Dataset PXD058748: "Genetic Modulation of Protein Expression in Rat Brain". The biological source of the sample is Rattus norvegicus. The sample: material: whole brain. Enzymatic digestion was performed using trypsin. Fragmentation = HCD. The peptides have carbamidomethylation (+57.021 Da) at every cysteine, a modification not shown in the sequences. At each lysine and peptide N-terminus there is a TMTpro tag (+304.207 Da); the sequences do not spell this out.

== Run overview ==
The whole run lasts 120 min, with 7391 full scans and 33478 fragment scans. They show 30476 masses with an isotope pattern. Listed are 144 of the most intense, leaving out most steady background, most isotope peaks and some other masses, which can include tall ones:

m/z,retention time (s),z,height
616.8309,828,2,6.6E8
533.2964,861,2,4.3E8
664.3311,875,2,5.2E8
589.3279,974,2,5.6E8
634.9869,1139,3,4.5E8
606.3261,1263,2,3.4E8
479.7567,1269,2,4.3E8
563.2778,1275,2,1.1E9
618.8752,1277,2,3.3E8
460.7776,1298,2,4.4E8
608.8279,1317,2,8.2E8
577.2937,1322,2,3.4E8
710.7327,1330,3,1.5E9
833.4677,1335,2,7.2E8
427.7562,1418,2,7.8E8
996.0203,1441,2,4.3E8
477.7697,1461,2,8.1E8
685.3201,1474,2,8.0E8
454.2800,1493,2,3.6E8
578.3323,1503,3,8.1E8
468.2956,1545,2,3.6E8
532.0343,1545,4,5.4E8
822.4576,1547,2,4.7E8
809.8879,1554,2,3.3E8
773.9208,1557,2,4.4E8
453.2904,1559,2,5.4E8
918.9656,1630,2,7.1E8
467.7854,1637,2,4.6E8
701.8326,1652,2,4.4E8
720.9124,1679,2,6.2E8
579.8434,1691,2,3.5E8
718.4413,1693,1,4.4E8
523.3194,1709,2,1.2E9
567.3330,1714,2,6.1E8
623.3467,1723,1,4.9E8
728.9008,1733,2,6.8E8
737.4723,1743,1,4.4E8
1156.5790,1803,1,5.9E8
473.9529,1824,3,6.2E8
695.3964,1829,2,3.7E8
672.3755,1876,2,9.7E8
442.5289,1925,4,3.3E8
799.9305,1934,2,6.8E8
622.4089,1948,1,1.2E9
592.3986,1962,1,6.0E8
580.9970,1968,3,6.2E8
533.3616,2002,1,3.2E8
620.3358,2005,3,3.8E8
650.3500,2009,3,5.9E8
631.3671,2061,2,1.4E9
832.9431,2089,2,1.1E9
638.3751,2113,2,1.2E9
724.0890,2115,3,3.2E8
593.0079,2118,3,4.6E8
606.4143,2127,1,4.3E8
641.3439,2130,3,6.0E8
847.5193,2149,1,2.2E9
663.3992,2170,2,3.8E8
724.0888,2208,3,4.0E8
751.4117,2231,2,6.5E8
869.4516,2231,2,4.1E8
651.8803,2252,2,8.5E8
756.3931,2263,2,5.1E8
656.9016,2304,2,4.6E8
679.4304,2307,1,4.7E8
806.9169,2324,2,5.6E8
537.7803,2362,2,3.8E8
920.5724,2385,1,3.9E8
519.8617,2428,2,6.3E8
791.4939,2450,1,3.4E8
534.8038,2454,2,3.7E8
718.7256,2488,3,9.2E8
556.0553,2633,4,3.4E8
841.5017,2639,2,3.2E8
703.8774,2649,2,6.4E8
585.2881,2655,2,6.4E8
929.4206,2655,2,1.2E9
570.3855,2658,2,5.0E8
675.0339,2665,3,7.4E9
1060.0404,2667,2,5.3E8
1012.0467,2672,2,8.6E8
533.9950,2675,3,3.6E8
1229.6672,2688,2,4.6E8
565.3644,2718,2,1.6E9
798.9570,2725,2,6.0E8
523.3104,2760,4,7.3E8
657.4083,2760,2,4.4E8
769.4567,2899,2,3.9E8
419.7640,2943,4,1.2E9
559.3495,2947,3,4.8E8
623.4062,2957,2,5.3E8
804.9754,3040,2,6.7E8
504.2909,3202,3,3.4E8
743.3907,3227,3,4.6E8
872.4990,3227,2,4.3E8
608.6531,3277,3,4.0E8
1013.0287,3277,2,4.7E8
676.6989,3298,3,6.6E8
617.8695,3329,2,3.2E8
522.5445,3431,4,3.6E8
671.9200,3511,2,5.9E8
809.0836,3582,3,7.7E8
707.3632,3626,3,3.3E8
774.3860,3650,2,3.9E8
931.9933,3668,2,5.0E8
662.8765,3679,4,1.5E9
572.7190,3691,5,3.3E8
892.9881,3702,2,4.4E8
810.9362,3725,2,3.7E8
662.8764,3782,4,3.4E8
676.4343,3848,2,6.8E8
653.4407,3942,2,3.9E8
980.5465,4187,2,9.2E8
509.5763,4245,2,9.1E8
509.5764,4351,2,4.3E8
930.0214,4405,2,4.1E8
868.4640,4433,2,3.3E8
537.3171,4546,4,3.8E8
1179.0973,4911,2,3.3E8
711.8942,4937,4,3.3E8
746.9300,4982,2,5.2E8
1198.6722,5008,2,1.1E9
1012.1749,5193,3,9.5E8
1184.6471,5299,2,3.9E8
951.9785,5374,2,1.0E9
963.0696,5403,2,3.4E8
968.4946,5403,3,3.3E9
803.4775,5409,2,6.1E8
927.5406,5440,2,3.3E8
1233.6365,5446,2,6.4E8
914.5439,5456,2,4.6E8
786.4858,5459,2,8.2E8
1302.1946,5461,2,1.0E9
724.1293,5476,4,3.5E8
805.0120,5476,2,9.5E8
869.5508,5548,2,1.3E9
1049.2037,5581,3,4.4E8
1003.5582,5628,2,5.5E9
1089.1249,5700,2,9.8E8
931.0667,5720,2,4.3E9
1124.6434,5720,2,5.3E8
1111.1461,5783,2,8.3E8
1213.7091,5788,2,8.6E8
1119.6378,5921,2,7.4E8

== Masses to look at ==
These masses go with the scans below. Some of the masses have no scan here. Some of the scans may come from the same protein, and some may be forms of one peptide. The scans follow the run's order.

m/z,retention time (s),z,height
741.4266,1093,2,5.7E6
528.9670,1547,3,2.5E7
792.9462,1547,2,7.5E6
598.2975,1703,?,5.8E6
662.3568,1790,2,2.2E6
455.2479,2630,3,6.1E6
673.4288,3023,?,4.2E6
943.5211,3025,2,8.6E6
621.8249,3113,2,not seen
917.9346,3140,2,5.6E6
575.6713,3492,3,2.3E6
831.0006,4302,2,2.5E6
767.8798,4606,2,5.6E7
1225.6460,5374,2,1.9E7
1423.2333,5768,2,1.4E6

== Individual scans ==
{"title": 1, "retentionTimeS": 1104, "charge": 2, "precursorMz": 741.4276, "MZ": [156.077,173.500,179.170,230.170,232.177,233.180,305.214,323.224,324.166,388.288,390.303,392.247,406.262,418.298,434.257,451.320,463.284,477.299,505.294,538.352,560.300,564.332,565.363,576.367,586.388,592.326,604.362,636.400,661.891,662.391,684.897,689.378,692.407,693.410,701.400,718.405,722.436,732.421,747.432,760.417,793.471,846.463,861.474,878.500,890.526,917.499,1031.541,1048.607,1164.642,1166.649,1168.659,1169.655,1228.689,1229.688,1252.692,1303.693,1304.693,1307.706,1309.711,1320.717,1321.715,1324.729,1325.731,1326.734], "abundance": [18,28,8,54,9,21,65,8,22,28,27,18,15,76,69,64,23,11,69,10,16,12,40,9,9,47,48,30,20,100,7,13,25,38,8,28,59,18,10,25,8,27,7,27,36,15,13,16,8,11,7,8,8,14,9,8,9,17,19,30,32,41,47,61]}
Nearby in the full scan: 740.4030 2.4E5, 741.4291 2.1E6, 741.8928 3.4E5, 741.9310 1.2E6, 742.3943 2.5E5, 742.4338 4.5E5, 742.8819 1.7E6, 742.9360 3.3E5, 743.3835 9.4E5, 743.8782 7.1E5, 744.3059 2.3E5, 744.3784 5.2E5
What each peak is: {"intact tag": 305.214, "a1": 406.262, "b1": 434.257, "y1": 451.320, "a2": 477.299, "b2": 505.294, "y2": 565.363, "a3": 576.367, "b3": 604.362, "y3": 636.400, "b4": 718.405, "precursor-H2O++": 732.421, "y4-NH3": 747.432, "b5": 846.463, "y5-NH3": 861.474, "y5": 878.500, "b6": 917.499, "b7": 1031.541, "y7": 1048.607}
Proposed sequence: EAVNQANK (probable, 90%)
Source protein: Glutamate receptor ionotropic, NMDA 1 (Grin1, P35439)

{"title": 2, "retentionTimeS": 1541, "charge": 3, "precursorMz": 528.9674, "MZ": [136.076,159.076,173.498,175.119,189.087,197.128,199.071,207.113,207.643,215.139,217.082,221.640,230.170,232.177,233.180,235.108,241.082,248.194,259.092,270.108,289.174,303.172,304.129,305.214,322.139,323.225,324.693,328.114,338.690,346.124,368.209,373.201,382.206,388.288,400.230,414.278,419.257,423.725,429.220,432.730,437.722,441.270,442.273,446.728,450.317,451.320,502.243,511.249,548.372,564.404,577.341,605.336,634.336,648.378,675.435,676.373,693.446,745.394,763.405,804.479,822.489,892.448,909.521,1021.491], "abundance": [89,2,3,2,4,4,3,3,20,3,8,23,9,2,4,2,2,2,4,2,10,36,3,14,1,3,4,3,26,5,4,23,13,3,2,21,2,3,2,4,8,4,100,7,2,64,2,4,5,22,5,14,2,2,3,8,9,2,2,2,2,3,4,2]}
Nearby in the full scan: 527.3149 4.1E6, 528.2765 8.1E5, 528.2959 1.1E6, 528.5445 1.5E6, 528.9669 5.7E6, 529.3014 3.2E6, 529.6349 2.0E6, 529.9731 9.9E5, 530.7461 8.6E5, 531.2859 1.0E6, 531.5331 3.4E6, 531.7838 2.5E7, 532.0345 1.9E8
What each peak is: {"immonium Y": 136.076, "int AS": 159.076, "int SE-CO": 189.087, "int SE-H2O": 199.071, "int YA-CO": 207.113, "int SE": 217.082, "b1++": 221.640, "int YA": 235.108, "int EE-H2O": 241.082, "int EE": 259.092, "b2++": 303.172, "int YAS-H2O": 304.129, "intact tag": 305.214, "int YAS": 322.139, "int SEE-H2O": 328.114, "b3++": 338.690, "int SEE": 346.124, "b4-H2O++": 373.201, "b4++": 382.206, "a1": 414.278, "b5-H2O++": 437.722, "b1": 442.273, "b5++": 446.728, "y1": 451.320, "b6-H2O++": 502.243, "b6++": 511.249, "y2": 564.404, "a2": 577.341, "b2": 605.336, "a3": 648.378, "y3-H2O": 675.435, "b3": 676.373, "y3": 693.446, "b4-H2O": 745.394, "b4": 763.405, "y4-H2O": 804.479, "y4": 822.489, "b5": 892.448, "y5": 909.521, "b6": 1021.491}
Proposed sequence: HYASEEIK (confident, 99%)
Source protein: Spectrin beta chain (Sptbn1, A6JQC5)

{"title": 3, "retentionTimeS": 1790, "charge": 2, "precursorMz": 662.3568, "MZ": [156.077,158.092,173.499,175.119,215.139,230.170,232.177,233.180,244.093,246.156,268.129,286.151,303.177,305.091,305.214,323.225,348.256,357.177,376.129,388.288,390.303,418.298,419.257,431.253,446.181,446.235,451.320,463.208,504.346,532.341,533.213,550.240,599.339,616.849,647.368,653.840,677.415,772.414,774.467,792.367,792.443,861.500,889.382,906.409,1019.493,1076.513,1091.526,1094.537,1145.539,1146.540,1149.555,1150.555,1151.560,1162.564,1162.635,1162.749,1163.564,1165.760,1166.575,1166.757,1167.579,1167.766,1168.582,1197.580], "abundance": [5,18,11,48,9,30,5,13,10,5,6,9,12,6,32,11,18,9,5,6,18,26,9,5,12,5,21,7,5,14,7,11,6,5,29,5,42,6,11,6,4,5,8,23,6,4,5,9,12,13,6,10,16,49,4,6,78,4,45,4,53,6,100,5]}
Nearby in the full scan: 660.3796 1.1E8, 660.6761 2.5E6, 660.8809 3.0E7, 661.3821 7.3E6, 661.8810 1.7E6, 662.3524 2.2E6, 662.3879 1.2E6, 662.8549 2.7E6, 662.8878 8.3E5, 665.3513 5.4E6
What each peak is: {"y1-NH3": 158.092, "y1": 175.119, "y2": 246.156, "y3-NH3": 286.151, "y3": 303.177, "int SCG": 305.091, "intact tag": 305.214, "int NEI": 357.177, "int SCGA": 376.129, "a1": 390.303, "b1": 418.298, "y4-NH3": 446.181, "y4": 463.208, "a2": 504.346, "b2": 532.341, "y5-NH3": 533.213, "y5": 550.240, "precursor-NH3++": 653.840, "b4": 774.467, "y7": 792.367, "b5": 861.500, "y8-NH3": 889.382, "y8": 906.409}
Proposed sequence: INEISCGAR (confident, 99%)
Source protein: Very low-density lipoprotein receptor (Vldlr, P98166)

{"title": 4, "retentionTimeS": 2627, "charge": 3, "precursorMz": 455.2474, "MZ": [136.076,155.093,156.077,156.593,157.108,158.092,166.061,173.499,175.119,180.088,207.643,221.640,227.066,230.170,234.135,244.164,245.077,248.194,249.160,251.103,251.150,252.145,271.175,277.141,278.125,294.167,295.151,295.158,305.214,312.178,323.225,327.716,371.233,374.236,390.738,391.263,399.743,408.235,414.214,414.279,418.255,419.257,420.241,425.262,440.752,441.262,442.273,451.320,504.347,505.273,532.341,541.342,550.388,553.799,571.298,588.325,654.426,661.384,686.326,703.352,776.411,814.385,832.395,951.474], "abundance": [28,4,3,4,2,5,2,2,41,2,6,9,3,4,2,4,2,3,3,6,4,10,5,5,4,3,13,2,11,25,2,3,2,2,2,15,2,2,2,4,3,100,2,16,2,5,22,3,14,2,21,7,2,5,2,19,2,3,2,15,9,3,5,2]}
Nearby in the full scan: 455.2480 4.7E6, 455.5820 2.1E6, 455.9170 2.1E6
What each peak is: {"immonium Y": 136.076, "y2++": 156.593, "y1-H2O": 157.108, "y1-NH3": 158.092, "y1": 175.119, "int ED-H2O": 227.066, "int ED": 245.077, "int IH": 251.150, "y2-H2O": 294.167, "y2-NH3": 295.151, "intact tag": 305.214, "y2": 312.178, "a1": 391.263, "y3-NH3": 408.235, "int YIH": 414.214, "b1": 419.257, "y3": 425.262, "a2": 504.347, "b2": 532.341, "y4-NH3": 571.298, "y4": 588.325, "b3": 661.384, "y5-NH3": 686.326, "y5": 703.352, "b4": 776.411, "y6-H2O": 814.385, "y6": 832.395}
Proposed sequence: NIEDYIHR (confident, 99%)
Source protein: Probable ATP-dependent RNA helicase DDX23 (Ddx23, A6KC96)

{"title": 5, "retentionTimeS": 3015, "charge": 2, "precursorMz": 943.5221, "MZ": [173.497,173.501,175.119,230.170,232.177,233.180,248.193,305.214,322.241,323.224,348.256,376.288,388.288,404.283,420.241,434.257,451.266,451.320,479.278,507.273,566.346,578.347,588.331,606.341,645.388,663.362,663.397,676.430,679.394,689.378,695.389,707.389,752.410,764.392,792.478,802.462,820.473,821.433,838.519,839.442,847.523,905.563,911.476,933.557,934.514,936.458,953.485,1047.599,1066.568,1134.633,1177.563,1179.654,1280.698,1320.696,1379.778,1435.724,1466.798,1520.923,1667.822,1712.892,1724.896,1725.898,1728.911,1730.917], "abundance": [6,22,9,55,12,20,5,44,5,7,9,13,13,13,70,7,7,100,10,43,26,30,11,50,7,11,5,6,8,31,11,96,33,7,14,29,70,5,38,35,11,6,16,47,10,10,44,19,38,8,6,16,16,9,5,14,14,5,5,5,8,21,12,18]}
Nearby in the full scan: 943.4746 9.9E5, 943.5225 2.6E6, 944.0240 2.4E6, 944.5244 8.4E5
What each peak is: {"intact tag": 305.214, "b1": 420.241, "y1": 451.320, "a2": 479.278, "b2": 507.273, "y2": 566.346, "a3": 578.347, "b3-H2O": 588.331, "b3": 606.341, "a4": 679.394, "b4-H2O": 689.378, "y3": 695.389, "b4": 707.389, "y4": 752.410, "a5": 792.478, "b5-H2O": 802.462, "b5": 820.473, "y5-H2O": 821.433, "y5": 839.442, "a6": 905.563, "b6": 933.557, "precursor-H2O++": 934.514, "y6-NH3": 936.458, "y6": 953.485, "b7": 1047.599, "y7": 1066.568, "b8": 1134.633, "y8": 1179.654, "y9": 1280.698, "b10": 1320.696, "y10": 1379.778, "b11": 1435.724, "y11": 1466.798}
Proposed sequence: DSVTILNSGEDK (confident, 99%)
Source protein: Inositol polyphosphate 5-phosphatase OCRL (Ocrl, D3ZGS3)

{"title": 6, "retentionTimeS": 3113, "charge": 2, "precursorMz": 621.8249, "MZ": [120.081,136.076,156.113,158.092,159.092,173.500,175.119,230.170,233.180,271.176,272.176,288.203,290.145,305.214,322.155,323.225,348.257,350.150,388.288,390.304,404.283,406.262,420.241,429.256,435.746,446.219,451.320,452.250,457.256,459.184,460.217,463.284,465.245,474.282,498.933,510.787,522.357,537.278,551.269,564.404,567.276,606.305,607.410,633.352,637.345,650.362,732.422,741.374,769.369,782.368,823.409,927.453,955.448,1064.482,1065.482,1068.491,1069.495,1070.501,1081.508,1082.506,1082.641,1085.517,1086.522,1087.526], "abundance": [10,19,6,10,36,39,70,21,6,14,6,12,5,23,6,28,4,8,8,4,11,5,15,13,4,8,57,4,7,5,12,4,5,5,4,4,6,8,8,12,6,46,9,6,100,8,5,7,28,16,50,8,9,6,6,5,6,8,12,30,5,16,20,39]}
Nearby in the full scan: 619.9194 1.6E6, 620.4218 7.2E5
What each peak is: {"immonium Y": 136.076, "y1-NH3": 158.092, "immonium W": 159.092, "y1": 175.119, "y2-NH3": 271.176, "y2": 288.203, "intact tag": 305.214, "int YW-CO": 322.155, "int YW": 350.150, "b1": 420.241, "y3-NH3": 457.256, "a2": 463.284, "y3": 474.282, "b3": 606.305, "y4": 637.345, "a4": 741.374, "b4": 769.369, "y6": 823.409, "a5": 927.453, "b5": 955.448}
Proposed sequence: DADYWLR (confident, 98%)
Source protein: Phosphatidylinositol 4-kinase type 2-alpha (Pi4k2a, Q99M64)

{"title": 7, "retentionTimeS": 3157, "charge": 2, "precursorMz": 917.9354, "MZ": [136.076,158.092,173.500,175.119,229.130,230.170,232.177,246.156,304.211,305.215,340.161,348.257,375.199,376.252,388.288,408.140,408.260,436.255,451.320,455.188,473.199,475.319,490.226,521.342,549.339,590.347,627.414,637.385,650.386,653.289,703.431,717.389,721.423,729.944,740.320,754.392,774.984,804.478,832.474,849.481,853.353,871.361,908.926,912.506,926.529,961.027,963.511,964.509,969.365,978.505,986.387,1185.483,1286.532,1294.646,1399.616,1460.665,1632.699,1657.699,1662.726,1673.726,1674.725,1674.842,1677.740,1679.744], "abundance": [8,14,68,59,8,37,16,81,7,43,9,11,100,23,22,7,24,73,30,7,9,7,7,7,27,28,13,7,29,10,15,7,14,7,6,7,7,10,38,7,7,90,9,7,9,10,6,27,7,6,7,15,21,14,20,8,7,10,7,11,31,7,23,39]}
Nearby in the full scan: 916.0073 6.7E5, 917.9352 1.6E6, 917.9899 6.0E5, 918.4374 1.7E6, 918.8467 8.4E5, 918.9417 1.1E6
What each peak is: {"immonium Y": 136.076, "y1-NH3": 158.092, "y1": 175.119, "y2-NH3": 229.130, "y2": 246.156, "intact tag": 305.215, "y3": 375.199, "int YDE": 408.140, "a1": 408.260, "b1": 436.255, "y4-NH3": 473.199, "y4": 490.226, "a2": 521.342, "b2": 549.339, "b3": 650.386, "y5": 653.289, "b4": 721.423, "y6": 740.320, "b5": 849.481, "y7-H2O": 853.353, "y7": 871.361, "precursor-H2O++": 908.926, "b6": 964.509, "y8-NH3": 969.365, "y8": 986.387, "y10": 1185.483, "y11": 1286.532, "y12": 1399.616, "b10": 1460.665}
Proposed sequence: MLTAQDMSYDEAR (confident, 99%)
Source protein: Spectrin beta chain (Sptbn1, A6JQC5)

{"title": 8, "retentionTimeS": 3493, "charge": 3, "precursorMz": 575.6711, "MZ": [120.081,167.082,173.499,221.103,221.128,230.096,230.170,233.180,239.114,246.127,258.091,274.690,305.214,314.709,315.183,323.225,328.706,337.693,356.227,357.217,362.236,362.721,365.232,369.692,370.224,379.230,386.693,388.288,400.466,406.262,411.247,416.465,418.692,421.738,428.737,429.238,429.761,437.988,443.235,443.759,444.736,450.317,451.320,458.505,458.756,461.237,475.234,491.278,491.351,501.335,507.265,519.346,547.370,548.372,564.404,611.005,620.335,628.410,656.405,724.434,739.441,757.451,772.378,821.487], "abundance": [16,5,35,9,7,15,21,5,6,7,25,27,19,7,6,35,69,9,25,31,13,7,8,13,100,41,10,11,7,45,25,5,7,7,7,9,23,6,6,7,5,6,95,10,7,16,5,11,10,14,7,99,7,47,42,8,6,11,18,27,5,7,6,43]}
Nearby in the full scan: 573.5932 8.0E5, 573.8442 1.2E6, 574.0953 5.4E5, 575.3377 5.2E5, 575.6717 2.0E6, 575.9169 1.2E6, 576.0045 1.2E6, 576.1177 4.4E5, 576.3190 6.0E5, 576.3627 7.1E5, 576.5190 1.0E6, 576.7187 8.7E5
What each peak is: {"immonium F": 120.081, "int HT-H2O": 221.103, "int PC-CO": 230.096, "int HT": 239.114, "int PC": 258.091, "intact tag": 305.214, "b3++": 328.706, "y3++": 362.721, "b4-H2O++": 370.224, "b4++": 379.230, "b1": 406.262, "y4++": 411.247, "b5-H2O++": 443.759, "y1": 451.320, "a2": 491.351, "b2-H2O": 501.335, "b2": 519.346, "y2": 564.404, "a3": 628.410, "b3": 656.405, "y3": 724.434, "b4-H2O": 739.441, "b4": 757.451, "y4": 821.487}
Proposed sequence: TIHTFPCLK (confident, 99%)
Source protein: Similar to paraneoplastic antigen (Predicted) (Cdr2l, A6HKM0)

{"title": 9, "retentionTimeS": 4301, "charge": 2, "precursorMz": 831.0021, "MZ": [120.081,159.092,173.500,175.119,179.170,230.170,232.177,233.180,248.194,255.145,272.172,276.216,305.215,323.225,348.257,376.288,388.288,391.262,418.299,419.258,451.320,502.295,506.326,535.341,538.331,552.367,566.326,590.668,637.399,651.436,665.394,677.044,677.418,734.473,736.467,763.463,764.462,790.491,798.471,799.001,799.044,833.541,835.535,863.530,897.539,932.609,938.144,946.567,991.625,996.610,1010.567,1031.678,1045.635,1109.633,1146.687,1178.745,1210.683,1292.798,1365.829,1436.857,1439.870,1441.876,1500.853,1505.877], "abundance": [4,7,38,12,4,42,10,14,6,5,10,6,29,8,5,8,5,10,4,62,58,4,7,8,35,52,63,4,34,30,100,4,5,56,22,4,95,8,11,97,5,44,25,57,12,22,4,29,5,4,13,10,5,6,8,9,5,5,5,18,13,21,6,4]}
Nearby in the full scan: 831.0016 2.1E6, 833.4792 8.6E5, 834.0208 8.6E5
What each peak is: {"immonium F": 120.081, "intact tag": 305.215, "a1": 391.262, "b1": 419.258, "y1": 451.320, "y2-NH3": 535.341, "a2": 538.331, "y2": 552.367, "b2": 566.326, "a3": 637.399, "y3": 651.436, "b3": 665.394, "y4-CH4SO": 734.473, "a4": 736.467, "b4": 764.462, "y4": 798.471, "precursor-CH4SO++": 799.001, "y5-CH4SO": 833.541, "a5": 835.535, "b5": 863.530, "y5": 897.539, "y6-CH4SO": 932.609, "b6-CH4SO": 946.567, "y6": 996.610, "b6": 1010.567, "y7-CH4SO": 1031.678, "b7-CH4SO": 1045.635, "b7": 1109.633, "b8-CH4SO": 1146.687, "y8-CH4SO": 1178.745, "b8": 1210.683}
Proposed sequence: NFVVVM[Oxidation]VTK (confident, 99%)
Source protein: UV excision repair protein RAD23 homolog B (Rad23b, Q4KMA2)

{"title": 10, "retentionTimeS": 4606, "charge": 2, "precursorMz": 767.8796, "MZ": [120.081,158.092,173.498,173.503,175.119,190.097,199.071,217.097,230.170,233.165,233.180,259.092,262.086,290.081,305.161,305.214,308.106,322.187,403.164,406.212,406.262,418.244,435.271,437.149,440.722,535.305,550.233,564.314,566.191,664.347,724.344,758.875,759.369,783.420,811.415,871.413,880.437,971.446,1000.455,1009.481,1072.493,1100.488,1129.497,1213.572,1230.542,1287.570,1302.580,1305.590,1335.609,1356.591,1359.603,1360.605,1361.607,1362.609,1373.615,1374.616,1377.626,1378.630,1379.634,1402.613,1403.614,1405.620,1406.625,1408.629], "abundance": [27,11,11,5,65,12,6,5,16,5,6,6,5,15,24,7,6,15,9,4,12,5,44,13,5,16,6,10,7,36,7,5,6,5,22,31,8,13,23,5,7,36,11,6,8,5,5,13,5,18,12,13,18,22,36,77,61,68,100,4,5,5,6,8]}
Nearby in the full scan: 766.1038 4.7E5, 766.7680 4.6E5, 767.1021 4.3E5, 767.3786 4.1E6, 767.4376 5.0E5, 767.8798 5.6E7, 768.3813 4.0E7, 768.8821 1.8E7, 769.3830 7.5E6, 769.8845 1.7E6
What each peak is: {"immonium F": 120.081, "y1-NH3": 158.092, "y1": 175.119, "y2-NH3": 305.161, "intact tag": 305.214, "y2": 322.187, "int CEI": 403.164, "b1": 406.262, "y3-NH3": 418.244, "y3": 435.271, "int EFC": 437.149, "b2": 535.305, "int FCEI": 550.233, "y4": 564.314, "int EEFC": 566.191, "b3": 664.347, "y5": 724.344, "precursor-H2O++": 758.875, "precursor-NH3++": 759.369, "a4": 783.420, "b4": 811.415, "y6": 871.413, "b5": 971.446, "y7": 1000.455, "a6": 1072.493, "b6": 1100.488, "y8": 1129.497, "b7": 1213.572}
Proposed sequence: TEEFCEIFR (confident, 99%)
Source protein: CaM kinase-like vesicle-associated protein (Camkv, Q63092)

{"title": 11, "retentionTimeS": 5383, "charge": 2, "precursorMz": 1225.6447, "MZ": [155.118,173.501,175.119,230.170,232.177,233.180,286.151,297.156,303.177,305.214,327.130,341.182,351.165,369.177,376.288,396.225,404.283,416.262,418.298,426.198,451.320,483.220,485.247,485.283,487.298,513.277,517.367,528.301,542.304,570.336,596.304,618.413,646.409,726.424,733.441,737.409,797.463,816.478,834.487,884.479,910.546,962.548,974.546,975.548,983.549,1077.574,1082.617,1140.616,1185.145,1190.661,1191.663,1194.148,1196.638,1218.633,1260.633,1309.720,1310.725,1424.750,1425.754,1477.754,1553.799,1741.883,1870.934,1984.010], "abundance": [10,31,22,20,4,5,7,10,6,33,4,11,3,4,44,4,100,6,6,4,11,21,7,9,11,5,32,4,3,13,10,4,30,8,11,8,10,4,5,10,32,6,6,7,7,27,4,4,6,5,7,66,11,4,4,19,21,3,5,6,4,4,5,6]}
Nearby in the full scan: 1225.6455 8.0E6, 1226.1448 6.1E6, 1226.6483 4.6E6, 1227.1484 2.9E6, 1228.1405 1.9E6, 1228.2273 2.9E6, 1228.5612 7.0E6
What each peak is: {"y1": 175.119, "y2-NH3": 286.151, "y2": 303.177, "intact tag": 305.214, "a1": 376.288, "b1": 404.283, "y3": 416.262, "y4": 487.298, "b2": 517.367, "y5-CH4SO": 570.336, "a3": 618.413, "b3": 646.409, "y7-CH4SO": 726.424, "b4": 733.441, "y8-CH4SO": 797.463, "b5-H2O": 816.478, "b5": 834.487, "y9-CH4SO": 910.546, "b6": 962.548, "y9": 974.546, "y9 isotope": 975.548, "b7": 1077.574, "b8": 1190.661, "y12-CH4SO": 1196.638, "y12": 1260.633, "y13-CH4SO": 1309.720, "y13-CH4SO isotope": 1310.725, "y14-CH4SO": 1424.750, "y14-CH4SO isotope": 1425.754}
Proposed sequence: VIESTQDLGNDLAGVM[Oxidation]ALQR (confident, 99%)
Source protein: Spectrin beta chain (Sptbn1, A6JQC5)

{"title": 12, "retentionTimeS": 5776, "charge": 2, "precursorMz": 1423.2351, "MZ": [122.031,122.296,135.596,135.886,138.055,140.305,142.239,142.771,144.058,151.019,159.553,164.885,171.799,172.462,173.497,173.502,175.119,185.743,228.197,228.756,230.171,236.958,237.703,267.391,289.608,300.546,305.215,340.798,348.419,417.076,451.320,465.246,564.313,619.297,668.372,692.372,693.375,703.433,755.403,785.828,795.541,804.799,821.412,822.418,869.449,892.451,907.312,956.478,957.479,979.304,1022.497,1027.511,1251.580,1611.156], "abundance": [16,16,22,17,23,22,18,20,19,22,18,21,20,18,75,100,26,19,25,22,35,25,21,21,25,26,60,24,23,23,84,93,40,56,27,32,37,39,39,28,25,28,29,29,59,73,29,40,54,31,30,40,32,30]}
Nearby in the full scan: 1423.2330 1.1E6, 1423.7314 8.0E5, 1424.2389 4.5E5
What each peak is: {"intact tag": 305.215, "y1": 451.320, "b1": 465.246, "b2": 564.313, "y3": 668.372, "b3": 692.372, "y4": 755.403, "b4": 821.412, "b4 isotope": 822.418, "y5": 869.449, "b5": 892.451, "y6": 956.478, "y7": 1027.511, "b8": 1251.580}
Proposed sequence: CVQEAEETLLIDIASNSGCK (confident, 99%)
Source protein: Inositol polyphosphate 5-phosphatase OCRL (Ocrl, D3ZGS3)

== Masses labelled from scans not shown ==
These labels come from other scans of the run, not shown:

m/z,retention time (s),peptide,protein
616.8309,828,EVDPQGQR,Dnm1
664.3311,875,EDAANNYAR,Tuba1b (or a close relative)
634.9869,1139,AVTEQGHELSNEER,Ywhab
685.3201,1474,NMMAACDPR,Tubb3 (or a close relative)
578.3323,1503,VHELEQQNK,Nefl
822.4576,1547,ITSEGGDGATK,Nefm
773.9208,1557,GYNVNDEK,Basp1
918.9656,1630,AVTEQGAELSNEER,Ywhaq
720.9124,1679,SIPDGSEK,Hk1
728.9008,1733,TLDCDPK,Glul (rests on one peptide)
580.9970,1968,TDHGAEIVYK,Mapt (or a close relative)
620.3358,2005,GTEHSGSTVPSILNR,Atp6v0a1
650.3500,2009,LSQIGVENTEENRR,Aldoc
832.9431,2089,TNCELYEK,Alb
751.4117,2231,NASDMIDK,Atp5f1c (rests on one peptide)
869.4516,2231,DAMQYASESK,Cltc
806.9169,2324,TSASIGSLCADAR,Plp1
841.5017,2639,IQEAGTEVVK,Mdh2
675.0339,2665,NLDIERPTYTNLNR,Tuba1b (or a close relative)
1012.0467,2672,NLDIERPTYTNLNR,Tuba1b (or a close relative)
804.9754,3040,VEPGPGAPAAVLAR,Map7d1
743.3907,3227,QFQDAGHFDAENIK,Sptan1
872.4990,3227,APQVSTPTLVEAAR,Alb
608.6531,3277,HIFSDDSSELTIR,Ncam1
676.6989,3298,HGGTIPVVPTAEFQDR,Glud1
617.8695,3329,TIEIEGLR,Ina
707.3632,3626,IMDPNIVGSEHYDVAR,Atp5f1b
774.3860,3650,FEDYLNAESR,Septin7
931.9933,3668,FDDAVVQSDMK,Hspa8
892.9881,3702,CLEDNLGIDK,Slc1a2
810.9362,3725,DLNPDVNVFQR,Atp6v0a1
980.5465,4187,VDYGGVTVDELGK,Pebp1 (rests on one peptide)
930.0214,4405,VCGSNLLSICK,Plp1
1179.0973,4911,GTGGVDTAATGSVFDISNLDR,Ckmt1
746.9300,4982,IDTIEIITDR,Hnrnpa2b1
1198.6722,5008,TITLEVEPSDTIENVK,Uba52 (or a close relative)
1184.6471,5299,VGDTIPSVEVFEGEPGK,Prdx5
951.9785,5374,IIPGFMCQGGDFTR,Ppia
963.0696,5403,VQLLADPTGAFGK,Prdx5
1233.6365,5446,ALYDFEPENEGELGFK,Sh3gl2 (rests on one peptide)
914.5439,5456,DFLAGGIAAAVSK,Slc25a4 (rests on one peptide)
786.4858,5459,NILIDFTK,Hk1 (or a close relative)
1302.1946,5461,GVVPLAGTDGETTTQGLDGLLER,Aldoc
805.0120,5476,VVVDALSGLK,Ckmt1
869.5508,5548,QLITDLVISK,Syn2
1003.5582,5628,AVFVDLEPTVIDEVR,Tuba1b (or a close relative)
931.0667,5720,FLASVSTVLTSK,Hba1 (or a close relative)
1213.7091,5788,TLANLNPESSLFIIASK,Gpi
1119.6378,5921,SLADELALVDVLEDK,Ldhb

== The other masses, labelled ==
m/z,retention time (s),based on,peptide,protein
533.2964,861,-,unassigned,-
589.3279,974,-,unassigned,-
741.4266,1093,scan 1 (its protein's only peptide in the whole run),EAVNQANK,Grin1 (rests on one peptide)
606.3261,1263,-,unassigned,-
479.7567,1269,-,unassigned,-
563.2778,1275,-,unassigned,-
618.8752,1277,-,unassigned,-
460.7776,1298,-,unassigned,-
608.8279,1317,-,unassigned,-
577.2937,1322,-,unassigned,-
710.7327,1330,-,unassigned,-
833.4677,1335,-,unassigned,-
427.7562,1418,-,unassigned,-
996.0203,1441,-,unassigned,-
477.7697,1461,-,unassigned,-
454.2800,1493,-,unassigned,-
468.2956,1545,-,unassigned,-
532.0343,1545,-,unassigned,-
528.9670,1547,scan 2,HYASEEIK,Sptbn1
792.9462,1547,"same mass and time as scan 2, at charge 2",HYASEEIK,Sptbn1
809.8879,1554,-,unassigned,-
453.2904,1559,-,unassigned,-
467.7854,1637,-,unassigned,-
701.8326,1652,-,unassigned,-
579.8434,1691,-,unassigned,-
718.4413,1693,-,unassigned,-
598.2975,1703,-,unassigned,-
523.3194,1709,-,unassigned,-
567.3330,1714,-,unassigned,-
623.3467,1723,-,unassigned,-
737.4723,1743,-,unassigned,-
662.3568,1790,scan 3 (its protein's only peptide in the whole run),INEISCGAR,Vldlr (rests on one peptide)
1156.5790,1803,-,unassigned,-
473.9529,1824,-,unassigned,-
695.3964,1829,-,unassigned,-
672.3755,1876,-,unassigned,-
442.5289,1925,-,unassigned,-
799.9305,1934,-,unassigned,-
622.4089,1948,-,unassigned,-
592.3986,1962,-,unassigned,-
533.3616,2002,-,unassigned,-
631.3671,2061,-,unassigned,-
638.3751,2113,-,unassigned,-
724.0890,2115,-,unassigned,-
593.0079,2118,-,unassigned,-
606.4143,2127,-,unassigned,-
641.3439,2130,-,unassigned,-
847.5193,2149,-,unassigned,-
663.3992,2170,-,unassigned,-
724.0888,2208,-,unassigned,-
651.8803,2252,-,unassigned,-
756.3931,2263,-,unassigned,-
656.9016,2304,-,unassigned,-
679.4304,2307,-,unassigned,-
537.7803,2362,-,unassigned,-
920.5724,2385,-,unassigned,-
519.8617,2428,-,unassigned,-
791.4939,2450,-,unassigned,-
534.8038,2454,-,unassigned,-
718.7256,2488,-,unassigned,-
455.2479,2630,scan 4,NIEDYIHR,Ddx23
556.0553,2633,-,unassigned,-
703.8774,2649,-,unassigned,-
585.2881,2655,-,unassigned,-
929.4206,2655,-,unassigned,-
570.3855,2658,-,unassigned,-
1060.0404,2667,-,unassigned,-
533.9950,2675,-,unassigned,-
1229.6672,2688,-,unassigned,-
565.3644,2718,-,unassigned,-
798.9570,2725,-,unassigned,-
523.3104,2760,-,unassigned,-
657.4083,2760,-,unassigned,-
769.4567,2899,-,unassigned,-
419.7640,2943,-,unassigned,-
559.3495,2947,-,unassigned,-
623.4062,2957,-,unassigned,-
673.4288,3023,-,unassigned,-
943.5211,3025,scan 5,DSVTILNSGEDK,Ocrl
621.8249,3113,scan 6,DADYWLR,Pi4k2a
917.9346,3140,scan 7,MLTAQDMSYDEAR,Sptbn1
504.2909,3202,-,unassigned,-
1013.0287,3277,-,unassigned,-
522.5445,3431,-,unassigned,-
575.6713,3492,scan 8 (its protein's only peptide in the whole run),TIHTFPCLK,Cdr2l (rests on one peptide)
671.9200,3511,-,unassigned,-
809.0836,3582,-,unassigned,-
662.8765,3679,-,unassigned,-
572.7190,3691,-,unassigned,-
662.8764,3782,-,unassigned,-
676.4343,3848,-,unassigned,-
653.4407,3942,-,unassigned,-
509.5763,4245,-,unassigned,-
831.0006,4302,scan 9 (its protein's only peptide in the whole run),NFVVVM[Oxidation]VTK,Rad23b (rests on one peptide)
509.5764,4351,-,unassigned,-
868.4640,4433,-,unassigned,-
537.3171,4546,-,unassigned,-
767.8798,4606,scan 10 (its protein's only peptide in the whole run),TEEFCEIFR,Camkv (rests on one peptide)
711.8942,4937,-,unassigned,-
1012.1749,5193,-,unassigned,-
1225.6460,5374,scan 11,VIESTQDLGNDLAGVM[Oxidation]ALQR,Sptbn1
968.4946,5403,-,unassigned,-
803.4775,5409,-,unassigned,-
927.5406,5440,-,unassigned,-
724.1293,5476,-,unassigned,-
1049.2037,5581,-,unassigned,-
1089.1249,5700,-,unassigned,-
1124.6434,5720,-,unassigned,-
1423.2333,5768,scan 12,CVQEAEETLLIDIASNSGCK,Ocrl
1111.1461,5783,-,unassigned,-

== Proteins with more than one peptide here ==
- Scans 2, 7 and 11: 3 peptides of Spectrin beta chain (Sptbn1, A6JQC5). These scans cover residues 977-996, 1295-1307 and 1982-1989 of its 2363 residues.
- Scans 5 and 12: 2 peptides of Inositol polyphosphate 5-phosphatase OCRL (Ocrl, D3ZGS3). These scans cover residues 67-86 and 642-653 of its 902 residues.